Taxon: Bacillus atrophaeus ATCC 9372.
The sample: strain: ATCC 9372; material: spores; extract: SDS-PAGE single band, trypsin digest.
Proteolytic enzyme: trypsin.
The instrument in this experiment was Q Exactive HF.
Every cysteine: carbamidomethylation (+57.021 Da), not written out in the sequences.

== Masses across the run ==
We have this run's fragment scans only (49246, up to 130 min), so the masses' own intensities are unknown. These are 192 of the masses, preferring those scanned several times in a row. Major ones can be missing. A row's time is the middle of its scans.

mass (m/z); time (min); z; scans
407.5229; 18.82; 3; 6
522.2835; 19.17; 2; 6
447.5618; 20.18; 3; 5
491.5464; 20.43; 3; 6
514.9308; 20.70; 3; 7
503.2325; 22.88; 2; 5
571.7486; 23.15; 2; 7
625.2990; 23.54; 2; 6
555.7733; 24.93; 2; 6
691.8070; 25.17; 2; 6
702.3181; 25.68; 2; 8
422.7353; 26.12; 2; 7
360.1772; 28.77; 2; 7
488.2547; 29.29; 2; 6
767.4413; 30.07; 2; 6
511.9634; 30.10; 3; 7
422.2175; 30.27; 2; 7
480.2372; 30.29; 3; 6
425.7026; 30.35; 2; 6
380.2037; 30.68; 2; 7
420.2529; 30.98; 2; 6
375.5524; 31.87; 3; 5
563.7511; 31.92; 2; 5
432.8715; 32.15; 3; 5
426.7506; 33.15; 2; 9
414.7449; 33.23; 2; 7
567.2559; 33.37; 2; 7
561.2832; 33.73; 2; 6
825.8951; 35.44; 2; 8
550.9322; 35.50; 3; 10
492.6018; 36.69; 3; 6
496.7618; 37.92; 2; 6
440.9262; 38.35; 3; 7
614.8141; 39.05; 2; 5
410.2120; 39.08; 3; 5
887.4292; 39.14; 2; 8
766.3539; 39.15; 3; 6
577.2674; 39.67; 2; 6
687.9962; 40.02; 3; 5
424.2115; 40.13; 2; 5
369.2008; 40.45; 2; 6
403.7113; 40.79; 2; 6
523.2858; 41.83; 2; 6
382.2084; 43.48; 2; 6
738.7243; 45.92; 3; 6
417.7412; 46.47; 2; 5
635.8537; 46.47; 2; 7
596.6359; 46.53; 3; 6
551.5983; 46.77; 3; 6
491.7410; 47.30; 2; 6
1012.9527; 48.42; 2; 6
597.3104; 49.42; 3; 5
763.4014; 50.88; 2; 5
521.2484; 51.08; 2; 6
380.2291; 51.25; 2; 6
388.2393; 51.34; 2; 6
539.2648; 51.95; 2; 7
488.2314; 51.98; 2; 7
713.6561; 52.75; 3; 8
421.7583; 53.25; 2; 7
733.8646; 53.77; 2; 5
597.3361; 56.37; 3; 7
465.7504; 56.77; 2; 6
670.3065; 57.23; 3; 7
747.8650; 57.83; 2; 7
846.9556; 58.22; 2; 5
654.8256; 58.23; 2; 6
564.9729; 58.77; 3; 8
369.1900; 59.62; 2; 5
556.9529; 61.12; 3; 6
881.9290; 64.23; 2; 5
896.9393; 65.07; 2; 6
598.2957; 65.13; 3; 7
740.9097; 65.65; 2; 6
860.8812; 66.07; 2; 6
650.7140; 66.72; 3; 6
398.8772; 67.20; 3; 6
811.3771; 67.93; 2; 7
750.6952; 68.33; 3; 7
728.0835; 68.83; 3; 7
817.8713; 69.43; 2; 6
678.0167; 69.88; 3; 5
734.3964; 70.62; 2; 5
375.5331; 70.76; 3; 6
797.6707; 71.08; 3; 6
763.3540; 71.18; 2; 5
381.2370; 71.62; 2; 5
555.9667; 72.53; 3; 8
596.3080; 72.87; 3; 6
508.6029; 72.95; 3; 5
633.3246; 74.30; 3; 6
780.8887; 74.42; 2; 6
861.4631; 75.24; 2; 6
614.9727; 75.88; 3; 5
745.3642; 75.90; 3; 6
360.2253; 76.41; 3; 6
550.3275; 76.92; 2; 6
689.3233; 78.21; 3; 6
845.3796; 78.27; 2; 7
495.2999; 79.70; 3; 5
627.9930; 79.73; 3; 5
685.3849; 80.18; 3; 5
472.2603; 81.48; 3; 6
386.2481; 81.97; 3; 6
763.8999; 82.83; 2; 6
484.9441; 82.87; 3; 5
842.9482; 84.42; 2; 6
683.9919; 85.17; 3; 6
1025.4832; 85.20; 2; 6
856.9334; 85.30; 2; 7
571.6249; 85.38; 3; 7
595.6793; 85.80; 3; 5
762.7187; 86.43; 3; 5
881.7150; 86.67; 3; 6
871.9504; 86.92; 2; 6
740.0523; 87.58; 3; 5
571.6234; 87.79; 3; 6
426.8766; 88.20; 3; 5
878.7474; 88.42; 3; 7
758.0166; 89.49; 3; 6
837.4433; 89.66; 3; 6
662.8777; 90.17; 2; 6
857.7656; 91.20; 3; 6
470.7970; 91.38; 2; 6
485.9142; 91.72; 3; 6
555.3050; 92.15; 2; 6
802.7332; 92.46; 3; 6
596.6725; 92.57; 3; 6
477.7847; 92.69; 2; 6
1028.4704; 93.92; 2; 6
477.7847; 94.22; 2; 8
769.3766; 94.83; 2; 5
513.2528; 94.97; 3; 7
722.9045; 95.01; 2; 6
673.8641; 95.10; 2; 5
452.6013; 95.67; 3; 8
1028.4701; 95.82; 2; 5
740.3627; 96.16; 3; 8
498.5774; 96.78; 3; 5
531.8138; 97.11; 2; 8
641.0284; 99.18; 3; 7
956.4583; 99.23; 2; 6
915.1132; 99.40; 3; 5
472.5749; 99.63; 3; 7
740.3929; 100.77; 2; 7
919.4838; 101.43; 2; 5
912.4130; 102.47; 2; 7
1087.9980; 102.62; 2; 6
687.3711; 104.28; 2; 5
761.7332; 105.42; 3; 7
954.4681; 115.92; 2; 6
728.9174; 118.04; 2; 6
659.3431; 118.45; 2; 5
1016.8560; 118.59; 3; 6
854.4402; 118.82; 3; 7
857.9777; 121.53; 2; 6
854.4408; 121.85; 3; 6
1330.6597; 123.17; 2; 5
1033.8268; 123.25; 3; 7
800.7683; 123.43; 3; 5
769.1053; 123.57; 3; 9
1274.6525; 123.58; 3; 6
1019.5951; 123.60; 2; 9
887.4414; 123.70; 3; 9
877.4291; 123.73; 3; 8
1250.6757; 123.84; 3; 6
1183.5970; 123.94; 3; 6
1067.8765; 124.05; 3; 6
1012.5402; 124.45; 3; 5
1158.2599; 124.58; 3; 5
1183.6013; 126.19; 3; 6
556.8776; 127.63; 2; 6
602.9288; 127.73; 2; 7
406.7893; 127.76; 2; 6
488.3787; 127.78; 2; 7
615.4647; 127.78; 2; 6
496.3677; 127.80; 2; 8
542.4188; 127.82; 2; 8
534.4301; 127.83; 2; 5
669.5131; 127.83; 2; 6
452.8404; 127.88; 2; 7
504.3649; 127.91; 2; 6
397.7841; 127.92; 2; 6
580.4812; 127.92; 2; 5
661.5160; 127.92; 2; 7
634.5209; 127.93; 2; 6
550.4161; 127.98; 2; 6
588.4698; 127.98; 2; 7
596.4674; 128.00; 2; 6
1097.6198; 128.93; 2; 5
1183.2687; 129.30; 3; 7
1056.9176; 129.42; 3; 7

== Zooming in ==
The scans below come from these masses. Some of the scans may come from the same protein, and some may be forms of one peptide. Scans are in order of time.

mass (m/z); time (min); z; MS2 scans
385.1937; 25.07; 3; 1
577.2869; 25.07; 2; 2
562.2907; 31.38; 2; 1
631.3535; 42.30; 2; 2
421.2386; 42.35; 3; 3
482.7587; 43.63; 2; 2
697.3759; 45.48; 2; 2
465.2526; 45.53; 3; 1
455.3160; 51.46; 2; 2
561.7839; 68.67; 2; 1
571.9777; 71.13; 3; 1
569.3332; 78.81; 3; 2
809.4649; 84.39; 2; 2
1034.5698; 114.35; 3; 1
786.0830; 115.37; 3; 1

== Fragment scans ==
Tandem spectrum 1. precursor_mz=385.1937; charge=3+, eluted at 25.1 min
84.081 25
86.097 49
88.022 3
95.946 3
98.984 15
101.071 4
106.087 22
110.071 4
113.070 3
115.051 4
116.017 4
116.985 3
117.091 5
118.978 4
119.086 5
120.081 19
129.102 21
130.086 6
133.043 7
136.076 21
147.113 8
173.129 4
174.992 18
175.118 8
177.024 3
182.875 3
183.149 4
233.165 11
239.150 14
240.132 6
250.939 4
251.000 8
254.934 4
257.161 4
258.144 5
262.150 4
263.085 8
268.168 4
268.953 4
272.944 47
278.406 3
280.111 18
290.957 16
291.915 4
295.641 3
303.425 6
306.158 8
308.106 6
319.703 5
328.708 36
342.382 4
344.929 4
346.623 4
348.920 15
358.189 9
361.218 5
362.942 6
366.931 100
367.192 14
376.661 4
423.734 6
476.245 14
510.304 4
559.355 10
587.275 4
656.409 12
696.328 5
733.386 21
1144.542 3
Matches:
1. CFIGGTDKQK | probable, 90%
What each peak is: immonium K-NH3 84.08, immonium L/I 86.10, immonium Q 101.07, immonium F 120.08, y(1)-H2O 129.10, y(1)-NH3 130.09, a(1) 133.04, y(1) 147.11, y(2)-H2O 257.16, y(2)-NH3 258.14, a(2) 280.11, b(2) 308.11, y(7)-H2O++ 358.19, y(7)++ 367.19, y(8)++ 423.73, y(7) 733.39

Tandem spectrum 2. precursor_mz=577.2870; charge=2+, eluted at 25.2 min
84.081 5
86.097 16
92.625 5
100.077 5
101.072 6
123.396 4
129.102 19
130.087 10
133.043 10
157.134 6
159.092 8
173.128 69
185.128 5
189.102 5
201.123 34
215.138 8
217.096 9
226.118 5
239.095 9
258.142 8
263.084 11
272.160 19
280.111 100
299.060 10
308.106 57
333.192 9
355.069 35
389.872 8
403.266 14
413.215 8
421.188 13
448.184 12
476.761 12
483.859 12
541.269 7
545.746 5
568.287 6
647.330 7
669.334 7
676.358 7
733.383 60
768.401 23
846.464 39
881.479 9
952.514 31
Matches:
1. CFIGGTDKQK | probable, 90%
What each peak is: immonium K-NH3 84.08, immonium L/I 86.10, immonium Q 101.07, y(1)-H2O 129.10, y(1)-NH3 130.09, a(1) 133.04, y(2)-NH3 258.14, a(2) 280.11, b(2) 308.11, y(3) 403.27, b(3) 421.19, p-H2O++ 568.29, y(6) 676.36, y(7) 733.38, y(8) 846.46
Likely co-fragmented peptide: TVALVQQHEK/2 at m/z 576.82, with b(2) 201.12, b(3) 272.16, y(3) 413.22, y(4) 541.27, y(5) 669.33, y(6) 768.40, y(7) 881.48, y(8) 952.51

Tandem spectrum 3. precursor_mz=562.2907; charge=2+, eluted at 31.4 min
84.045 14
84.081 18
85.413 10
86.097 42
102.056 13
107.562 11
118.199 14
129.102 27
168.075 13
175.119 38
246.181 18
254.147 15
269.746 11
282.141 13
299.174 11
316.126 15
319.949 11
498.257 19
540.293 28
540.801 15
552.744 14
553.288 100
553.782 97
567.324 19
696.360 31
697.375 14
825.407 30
Matches:
1. QGIEEYTKR | confident, 99%
What each peak is: immonium E-H2O 84.05, immonium K-NH3 84.08, immonium L/I 86.10, immonium E 102.06, b(2)-H2O 168.08, y(1) 175.12, b(3)-NH3 282.14, b(3) 299.17, y(8)++ 498.26, p-H2O++ 553.29, p-NH3++ 553.78, y(4) 567.32, y(5) 696.36, y(6) 825.41

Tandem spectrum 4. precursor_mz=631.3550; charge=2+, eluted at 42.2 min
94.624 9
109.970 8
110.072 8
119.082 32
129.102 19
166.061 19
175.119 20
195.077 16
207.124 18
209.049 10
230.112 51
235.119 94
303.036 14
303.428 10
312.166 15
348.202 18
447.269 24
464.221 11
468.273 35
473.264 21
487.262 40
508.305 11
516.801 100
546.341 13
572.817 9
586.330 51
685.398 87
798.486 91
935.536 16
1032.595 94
Matches:
1. TQPHLVVGTPGR | confident, 99%
What each peak is: immonium H 110.07, y(1) 175.12, int PH-CO 207.12, b(2) 230.11, int PH 235.12, y(3)-NH3 312.17, int PHL 348.20, int PHLV 447.27, b(4) 464.22, y(9)++ 468.27, y(5) 487.26, y(10)++ 516.80, int PHLVV 546.34, y(6) 586.33, y(7) 685.40, y(8) 798.49, y(9) 935.54, y(10) 1032.60

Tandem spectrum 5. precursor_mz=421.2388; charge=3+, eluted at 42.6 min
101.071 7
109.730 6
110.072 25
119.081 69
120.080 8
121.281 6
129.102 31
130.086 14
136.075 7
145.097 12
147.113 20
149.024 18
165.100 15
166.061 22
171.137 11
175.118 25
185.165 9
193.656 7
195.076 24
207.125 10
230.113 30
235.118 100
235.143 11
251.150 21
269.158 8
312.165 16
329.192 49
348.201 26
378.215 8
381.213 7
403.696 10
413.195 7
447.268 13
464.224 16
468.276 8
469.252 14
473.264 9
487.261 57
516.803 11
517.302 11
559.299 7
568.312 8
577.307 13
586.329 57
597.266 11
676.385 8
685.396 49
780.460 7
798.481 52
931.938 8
The same neutral mass as scan 4, at another charge and at about the same time. Recurring here: scan 4's b(4), y(1), y(5), y(6), y(7), y(8), y(9)++ and y(10)++.
Matches:
1. TQPHLVVGTPGR | confident, 99%
What each peak is: immonium Q 101.07, immonium H 110.07, y(3)++ 165.10, y(1) 175.12, int PH-CO 207.13, b(2) 230.11, int PH 235.12, int HL 251.15, y(3)-NH3 312.17, y(3) 329.19, int PHL 348.20, int PHLV 447.27, b(4) 464.22, y(9)++ 468.28, y(5)-H2O 469.25, y(5) 487.26, y(10)++ 516.80, y(10)++ isotope 517.30, b(5)-H2O 559.30, b(5) 577.31, y(6) 586.33, y(7) 685.40, y(8) 798.48

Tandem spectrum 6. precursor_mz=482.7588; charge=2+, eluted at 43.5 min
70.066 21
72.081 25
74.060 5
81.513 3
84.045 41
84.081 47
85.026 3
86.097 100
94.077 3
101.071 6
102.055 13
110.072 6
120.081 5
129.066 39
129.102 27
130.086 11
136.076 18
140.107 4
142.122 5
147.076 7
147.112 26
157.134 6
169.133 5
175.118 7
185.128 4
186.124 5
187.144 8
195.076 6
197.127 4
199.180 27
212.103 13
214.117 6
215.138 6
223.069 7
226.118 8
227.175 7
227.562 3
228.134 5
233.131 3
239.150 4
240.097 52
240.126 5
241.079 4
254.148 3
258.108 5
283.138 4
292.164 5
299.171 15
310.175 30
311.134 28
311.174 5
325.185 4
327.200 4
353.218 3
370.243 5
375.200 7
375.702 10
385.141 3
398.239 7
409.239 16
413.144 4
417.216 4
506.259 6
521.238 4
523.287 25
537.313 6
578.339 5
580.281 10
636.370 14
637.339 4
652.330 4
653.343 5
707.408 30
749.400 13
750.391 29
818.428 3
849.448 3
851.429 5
Matches:
1. EQALNVYK | confident, 99%
What each peak is: immonium V 72.08, immonium E-H2O 84.05, immonium K-NH3 84.08, immonium L/I 86.10, immonium Q 101.07, a(1) 102.06, y(1)-H2O 129.10, y(1)-NH3 130.09, immonium Y 136.08, y(1) 147.11, int AL-CO 157.13, int AL 185.13, int NV-CO 186.12, int NV 214.12, int LN 228.13, b(2)-H2O 240.10, b(2)-NH3 241.08, b(2) 258.11, y(2)-H2O 292.16, int ALN 299.17, y(2) 310.18, b(3)-H2O 311.13, int LNV 327.20, int ALNV 398.24, y(3) 409.24, y(4)-NH3 506.26, y(4) 523.29, y(5) 636.37, y(6) 707.41

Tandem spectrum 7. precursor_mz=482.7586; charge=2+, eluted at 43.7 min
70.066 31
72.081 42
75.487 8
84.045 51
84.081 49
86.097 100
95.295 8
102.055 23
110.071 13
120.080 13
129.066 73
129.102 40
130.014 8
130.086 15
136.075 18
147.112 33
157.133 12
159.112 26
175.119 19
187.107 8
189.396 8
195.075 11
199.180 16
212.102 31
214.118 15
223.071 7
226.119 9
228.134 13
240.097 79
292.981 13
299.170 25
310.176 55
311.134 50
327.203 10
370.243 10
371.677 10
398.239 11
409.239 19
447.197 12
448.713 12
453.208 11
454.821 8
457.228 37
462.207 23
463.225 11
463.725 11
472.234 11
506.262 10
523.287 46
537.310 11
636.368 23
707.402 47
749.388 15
The same precursor as scan 6 and at about the same time. Recurring here: that scan's y(1), y(2), y(3), y(4), y(5) and y(6).
Matches:
1. EQALNVYK | confident, 99%
What each peak is: immonium V 72.08, immonium E-H2O 84.05, immonium K-NH3 84.08, immonium L/I 86.10, a(1) 102.06, y(1)-H2O 129.10, y(1)-NH3 130.09, immonium Y 136.08, y(1) 147.11, int NV 214.12, int LN 228.13, b(2)-H2O 240.10, int ALN 299.17, y(2) 310.18, b(3)-H2O 311.13, int LNV 327.20, int ALNV 398.24, y(3) 409.24, y(4)-NH3 506.26, y(4) 523.29, y(5) 636.37, y(6) 707.40

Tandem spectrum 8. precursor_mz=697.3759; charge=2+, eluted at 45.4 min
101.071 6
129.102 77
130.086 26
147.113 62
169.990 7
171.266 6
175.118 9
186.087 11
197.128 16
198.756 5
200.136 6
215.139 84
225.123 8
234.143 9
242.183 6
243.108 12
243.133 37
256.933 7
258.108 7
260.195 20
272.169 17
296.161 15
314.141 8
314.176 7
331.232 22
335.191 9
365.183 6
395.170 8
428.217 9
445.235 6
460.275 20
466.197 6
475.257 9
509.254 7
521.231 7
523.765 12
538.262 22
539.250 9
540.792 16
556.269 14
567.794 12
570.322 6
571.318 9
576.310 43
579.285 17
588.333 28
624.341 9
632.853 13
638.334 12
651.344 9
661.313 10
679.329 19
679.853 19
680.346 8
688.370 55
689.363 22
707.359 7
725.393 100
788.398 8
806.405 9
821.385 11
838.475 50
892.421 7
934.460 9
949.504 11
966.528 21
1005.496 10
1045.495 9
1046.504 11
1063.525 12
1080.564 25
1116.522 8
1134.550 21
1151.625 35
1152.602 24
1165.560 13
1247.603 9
Matches:
1. ELANQIHQEALK | confident, 99%
What each peak is: immonium Q 101.07, y(1)-H2O 129.10, y(1)-NH3 130.09, y(1) 147.11, int AN 186.09, a(2) 215.14, b(2)-H2O 225.12, y(2)-H2O 242.18, int NQ 243.11, b(2) 243.13, int QE 258.11, y(2) 260.20, b(3)-H2O 296.16, b(3) 314.18, y(3) 331.23, b(4) 428.22, y(4) 460.28, y(8)-NH3++ 475.26, b(5)-H2O 538.26, b(5)-NH3 539.25, y(9)++ 540.79, b(5) 556.27, y(10)-NH3++ 567.79, y(5)-H2O 570.32, y(10)++ 576.31, y(5) 588.33, y(11)-NH3++ 624.34, y(11)++ 632.85, b(6)-H2O 651.34, p-H2O++ 688.37, y(6) 725.39, b(7)-H2O 788.40, b(7) 806.41, y(7) 838.48, b(8) 934.46, y(8)-NH3 949.50, y(8) 966.53, b(9)-H2O 1045.50, b(9)-NH3 1046.50, b(9) 1063.53, y(9) 1080.56, b(10)-H2O 1116.52, b(10) 1134.55, y(10) 1151.63

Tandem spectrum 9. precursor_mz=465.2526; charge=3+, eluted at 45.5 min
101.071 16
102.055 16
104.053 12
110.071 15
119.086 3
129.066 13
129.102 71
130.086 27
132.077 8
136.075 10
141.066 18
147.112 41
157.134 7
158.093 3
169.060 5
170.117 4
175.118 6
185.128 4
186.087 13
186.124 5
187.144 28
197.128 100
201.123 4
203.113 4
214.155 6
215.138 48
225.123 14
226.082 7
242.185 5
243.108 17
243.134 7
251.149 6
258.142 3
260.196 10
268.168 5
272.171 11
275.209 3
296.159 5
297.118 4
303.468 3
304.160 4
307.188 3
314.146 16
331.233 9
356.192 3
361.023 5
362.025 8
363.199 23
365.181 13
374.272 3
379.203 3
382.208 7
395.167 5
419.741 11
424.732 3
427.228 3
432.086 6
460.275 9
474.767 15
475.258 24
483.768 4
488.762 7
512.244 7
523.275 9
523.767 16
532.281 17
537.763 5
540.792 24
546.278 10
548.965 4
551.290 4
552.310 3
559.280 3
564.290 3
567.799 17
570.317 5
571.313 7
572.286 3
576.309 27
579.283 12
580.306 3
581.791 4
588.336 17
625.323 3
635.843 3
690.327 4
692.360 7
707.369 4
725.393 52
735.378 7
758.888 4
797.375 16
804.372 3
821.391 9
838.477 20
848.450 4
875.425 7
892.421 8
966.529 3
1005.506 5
Same neutral mass as scan 8, in a different charge state and at about the same time. Shared peaks include scan 8's y(3), y(4), y(5), y(6), y(7), y(8), y(9)++ and y(10)++.
Matches:
1. ELANQIHQEALK | confident, 99%
What each peak is: immonium Q 101.07, a(1) 102.06, immonium H 110.07, y(1)-H2O 129.10, y(1)-NH3 130.09, y(1) 147.11, int LA-CO 157.13, int AN-CO 158.09, int LA 185.13, int AN 186.09, a(2) 215.14, b(2)-H2O 225.12, y(2)-H2O 242.19, int NQ 243.11, b(2) 243.13, int IH 251.15, y(2) 260.20, b(3)-H2O 296.16, int ANQ 314.15, y(3) 331.23, int NQI 356.19, y(6)++ 363.20, int HQE 395.17, y(7)++ 419.74, int LANQ 427.23, y(4) 460.28, y(8)-H2O++ 474.77, y(8)-NH3++ 475.26, y(8)++ 483.77, y(9)-NH3++ 532.28, y(9)++ 540.79, y(10)-NH3++ 567.80, y(5)-H2O 570.32, y(10)++ 576.31, y(5) 588.34, y(6) 725.39, y(7) 838.48, y(8) 966.53

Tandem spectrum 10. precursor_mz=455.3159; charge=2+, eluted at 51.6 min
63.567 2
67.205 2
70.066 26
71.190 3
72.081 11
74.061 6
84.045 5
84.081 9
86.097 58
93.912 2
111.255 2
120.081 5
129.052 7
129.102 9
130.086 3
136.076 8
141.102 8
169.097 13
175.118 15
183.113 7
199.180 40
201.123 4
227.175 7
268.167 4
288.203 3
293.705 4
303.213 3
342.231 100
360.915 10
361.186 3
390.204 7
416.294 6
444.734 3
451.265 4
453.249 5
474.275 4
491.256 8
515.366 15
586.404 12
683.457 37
Matches:
1. LIPAVLKR | confident, 99%
What each peak is: immonium P 70.07, immonium V 72.08, immonium K-NH3 84.08, immonium L/I 86.10, int PA-CO 141.10, int PA 169.10, y(1) 175.12, a(2) 199.18, b(2) 227.18, int PAV 268.17, y(5)++ 293.71, y(2) 303.21, y(6)++ 342.23, y(3) 416.29, y(4) 515.37, y(5) 586.40, y(6) 683.46

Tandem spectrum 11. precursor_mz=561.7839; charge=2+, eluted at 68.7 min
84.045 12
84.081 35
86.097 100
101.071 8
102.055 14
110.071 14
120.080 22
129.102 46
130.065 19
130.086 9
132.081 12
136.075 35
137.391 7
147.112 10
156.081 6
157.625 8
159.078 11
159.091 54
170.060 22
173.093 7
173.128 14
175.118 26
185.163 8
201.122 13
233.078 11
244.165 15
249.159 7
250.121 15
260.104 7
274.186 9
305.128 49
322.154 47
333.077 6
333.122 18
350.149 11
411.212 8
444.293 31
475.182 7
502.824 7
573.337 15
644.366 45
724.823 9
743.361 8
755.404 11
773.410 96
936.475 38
Matches:
1. WYEAEAVVR | confident, 99%
What each peak is: immonium E-H2O 84.05, immonium E 102.06, immonium Y 136.08, immonium W 159.09, y(1) 175.12, y(2) 274.19, a(2) 322.15, b(2) 350.15, y(4) 444.29, y(5) 573.34, y(6) 644.37, y(7)-H2O 755.40, y(7) 773.41, y(8) 936.48

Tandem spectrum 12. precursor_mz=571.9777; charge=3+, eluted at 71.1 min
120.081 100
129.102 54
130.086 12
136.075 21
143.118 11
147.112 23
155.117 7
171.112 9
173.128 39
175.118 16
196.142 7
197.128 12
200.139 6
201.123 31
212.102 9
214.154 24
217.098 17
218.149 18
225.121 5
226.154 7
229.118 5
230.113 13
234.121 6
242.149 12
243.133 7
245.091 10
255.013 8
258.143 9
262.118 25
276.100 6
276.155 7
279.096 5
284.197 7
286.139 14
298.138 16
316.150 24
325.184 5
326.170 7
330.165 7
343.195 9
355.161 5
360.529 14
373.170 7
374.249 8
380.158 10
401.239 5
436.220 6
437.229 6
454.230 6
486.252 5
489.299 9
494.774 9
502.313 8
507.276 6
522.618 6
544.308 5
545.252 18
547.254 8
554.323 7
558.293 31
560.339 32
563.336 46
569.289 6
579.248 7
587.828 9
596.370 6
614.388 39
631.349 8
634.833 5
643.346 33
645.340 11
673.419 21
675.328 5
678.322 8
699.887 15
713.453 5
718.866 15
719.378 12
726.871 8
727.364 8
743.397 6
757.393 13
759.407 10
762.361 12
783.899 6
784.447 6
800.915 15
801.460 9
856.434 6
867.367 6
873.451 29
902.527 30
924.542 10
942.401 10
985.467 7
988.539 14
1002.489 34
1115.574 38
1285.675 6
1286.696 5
Matches:
1. LSDLGILENQEQAKR | confident, 99%
What each peak is: a(2) 173.13, y(1) 175.12, b(2) 201.12, int LGI 284.20, int DLG 286.14, b(3)-H2O 298.14, b(3) 316.15, int SDLG 373.17, y(3) 374.25, y(7)++ 437.23, b(5) 486.25, y(4) 502.31, y(9)++ 558.29, y(5) 631.35, y(11)-NH3++ 634.83, y(11)++ 643.35, y(12)++ 699.89, y(13)++ 757.39, y(6) 759.41, y(14)++ 800.92, y(7)-NH3 856.43, y(7) 873.45, y(8)-NH3 985.47, y(8) 1002.49, y(9) 1115.57, y(11) 1285.68

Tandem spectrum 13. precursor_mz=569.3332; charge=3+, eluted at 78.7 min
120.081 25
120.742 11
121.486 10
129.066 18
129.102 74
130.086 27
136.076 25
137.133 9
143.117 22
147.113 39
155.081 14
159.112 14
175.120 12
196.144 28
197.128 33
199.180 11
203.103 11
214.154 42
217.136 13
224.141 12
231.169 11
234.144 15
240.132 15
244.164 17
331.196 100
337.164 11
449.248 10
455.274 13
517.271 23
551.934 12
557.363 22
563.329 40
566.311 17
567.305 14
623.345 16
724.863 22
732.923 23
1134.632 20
Matches:
1. QITAEKIEHVLIPSK | probable, 90%
What each peak is: y(1)-H2O 129.10, y(1)-NH3 130.09, y(1) 147.11, a(2) 214.15, b(2)-H2O 224.14, y(2) 234.14, y(3) 331.20, b(9)-NH3++ 517.27, y(5) 557.36, p-H2O+++ 563.33, b(10)-H2O++ 566.31, b(11)-NH3++ 623.35, y(13)++ 732.92

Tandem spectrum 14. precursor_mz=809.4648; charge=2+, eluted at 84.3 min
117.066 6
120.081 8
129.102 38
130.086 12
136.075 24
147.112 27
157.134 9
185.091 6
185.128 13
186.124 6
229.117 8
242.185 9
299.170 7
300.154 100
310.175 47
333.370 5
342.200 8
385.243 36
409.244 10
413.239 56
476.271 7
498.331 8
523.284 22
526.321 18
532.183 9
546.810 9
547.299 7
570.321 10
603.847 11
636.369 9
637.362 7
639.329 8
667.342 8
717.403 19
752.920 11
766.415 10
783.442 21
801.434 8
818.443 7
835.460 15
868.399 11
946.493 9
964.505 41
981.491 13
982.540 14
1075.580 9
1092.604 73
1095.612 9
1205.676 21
Relative to scan 6, this peptide measures about 653.41 Da heavier. The peaks in common include that scan's y(1), y(2), y(3), y(4) and y(5).
Matches:
1. IADLIKEQALNVYK | confident, 99%
What each peak is: y(1)-H2O 129.10, y(1)-NH3 130.09, immonium Y 136.08, y(1) 147.11, a(2) 157.13, b(2) 185.13, int DL 229.12, int IK 242.19, int ALN 299.17, b(3) 300.15, y(2) 310.18, int DLI 342.20, a(4) 385.24, y(3) 409.24, b(4) 413.24, y(4) 523.28, b(5) 526.32, y(9)++ 546.81, y(5) 636.37, y(12)++ 717.40, y(13)++ 752.92, y(7)-NH3 818.44, y(7) 835.46, y(8)-H2O 946.49, y(8) 964.51, b(9) 982.54, y(9)-NH3 1075.58, y(9) 1092.60, y(10) 1205.68

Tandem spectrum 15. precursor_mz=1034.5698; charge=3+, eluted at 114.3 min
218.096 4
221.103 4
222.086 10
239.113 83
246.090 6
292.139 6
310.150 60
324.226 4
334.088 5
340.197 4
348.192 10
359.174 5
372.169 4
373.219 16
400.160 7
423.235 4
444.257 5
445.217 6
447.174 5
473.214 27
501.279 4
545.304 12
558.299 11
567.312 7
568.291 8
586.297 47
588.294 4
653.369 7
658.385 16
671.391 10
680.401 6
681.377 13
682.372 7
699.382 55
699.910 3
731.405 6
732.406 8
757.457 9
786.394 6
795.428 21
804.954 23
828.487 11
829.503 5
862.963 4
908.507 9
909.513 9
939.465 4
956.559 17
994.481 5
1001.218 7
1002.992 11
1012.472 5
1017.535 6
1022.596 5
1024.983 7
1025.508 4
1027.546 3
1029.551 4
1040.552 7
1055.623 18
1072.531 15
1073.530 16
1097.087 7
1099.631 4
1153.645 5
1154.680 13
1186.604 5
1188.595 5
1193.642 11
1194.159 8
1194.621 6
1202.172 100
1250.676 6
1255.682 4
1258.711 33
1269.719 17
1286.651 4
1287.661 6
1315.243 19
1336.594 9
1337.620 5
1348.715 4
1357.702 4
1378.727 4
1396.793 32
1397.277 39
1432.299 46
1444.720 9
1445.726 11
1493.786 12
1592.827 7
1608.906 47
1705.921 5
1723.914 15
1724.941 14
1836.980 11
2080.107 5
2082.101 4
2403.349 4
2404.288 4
Matches:
1. THAYLLPLLNEIDPNKDVVQAVITAPTR | confident, 99%
What each peak is: b(2)-H2O 221.10, b(2) 239.11, b(3)-H2O 292.14, b(3) 310.15, int LLP 324.23, int PNK 340.20, int AYL 348.19, int HAY 372.17, y(3) 373.22, y(4) 444.26, a(4) 445.22, b(4) 473.21, y(5) 545.30, a(5) 558.30, int PLLNE 567.31, b(5)-H2O 568.29, b(5) 586.30, y(6) 658.39, a(6) 671.39, int PLLNEI 680.40, b(6)-H2O 681.38, b(6) 699.38, y(7) 757.46, y(15)++ 804.95, y(8) 828.49, b(8) 909.51, y(9) 956.56, b(9) 1022.60, y(19)++ 1040.55, y(10) 1055.62, y(20)++ 1097.09, y(21)++ 1153.65, y(11) 1154.68, y(22)-NH3++ 1193.64, y(22)++ 1202.17, y(23)++ 1258.71, y(12) 1269.72, y(24)++ 1315.24, y(25)++ 1396.79, y(26)++ 1432.30, b(13) 1493.79, y(15) 1608.91, y(16)-H2O 1705.92, y(16) 1723.91, y(19) 2080.11, y(22) 2403.35

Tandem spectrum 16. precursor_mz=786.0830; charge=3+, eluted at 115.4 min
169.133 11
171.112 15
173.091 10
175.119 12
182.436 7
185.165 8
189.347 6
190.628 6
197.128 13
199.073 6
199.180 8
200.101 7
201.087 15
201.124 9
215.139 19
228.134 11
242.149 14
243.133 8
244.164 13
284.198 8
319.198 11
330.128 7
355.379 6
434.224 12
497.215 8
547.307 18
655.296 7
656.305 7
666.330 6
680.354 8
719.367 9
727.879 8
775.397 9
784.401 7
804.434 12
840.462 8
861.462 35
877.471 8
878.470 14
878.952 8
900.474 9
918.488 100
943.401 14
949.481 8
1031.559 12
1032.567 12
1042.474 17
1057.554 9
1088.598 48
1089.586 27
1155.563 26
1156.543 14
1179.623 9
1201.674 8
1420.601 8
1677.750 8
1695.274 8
Matches:
1. GIAEEAGEADVLIGIGGGTVLDTAK | confident, 99%
What each peak is: b(2) 171.11, int TA 173.09, int AE 201.09, y(2)-NH3 201.12, int GIG 228.13, b(3) 242.15, int LIG 284.20, y(3) 319.20, int AEE 330.13, y(4) 434.22, y(5) 547.31, y(8) 804.43, y(9) 861.46, y(10)-H2O 900.47, y(10) 918.49, b(10) 943.40, y(11) 1031.56, y(11) isotope 1032.57, b(11) 1042.47, y(12) 1088.60, b(12) 1155.56, y(13) 1201.67

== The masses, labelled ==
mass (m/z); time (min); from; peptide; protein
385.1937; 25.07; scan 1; CFIGGTDKQK; cshB
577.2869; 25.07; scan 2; CFIGGTDKQK; cshB
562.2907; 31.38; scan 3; QGIEEYTKR; rlmH
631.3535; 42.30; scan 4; TQPHLVVGTPGR; cshB
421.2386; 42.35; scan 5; TQPHLVVGTPGR; cshB
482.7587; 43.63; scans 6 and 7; EQALNVYK; cshB
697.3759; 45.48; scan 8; ELANQIHQEALK; cshB
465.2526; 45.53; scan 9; ELANQIHQEALK; cshB
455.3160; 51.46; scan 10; LIPAVLKR; cshB
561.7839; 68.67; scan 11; WYEAEAVVR; Alcohol dehydrogenase iron-type/glycerol dehydrogenase GldA domain-containing protein (A0ABM5M439)
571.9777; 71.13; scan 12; LSDLGILENQEQAKR; Alcohol dehydrogenase iron-type/glycerol dehydrogenase GldA domain-containing protein (A0ABM5M439)
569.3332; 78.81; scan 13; QITAEKIEHVLIPSK; cshB
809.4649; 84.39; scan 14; IADLIKEQALNVYK; cshB
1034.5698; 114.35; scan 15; THAYLLPLLNEIDPNKDVVQAVITAPTR; cshB
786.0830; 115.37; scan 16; GIAEEAGEADVLIGIGGGTVLDTAK; Alcohol dehydrogenase iron-type/glycerol dehydrogenase GldA domain-containing protein (A0ABM5M439)

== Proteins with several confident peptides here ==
- Scans 1, 2, 4, 5, 6, 7, 8, 9, 10, 13, 14 and 15: 8 peptides of DEAD-box ATP-dependent RNA helicase CshB (cshB, A0ABN3ZFP7). These scans cover residues 34-41, 55-94, 108-117, 124-149 and 214-228 of its 438 residues.
- Scans 11, 12 and 16: 3 peptides of Alcohol dehydrogenase iron-type/glycerol dehydrogenase GldA domain-containing protein (BATR1942_19750, A0ABM5M439). These scans cover residues 72-96, 171-179 and 305-319 of its 351 residues.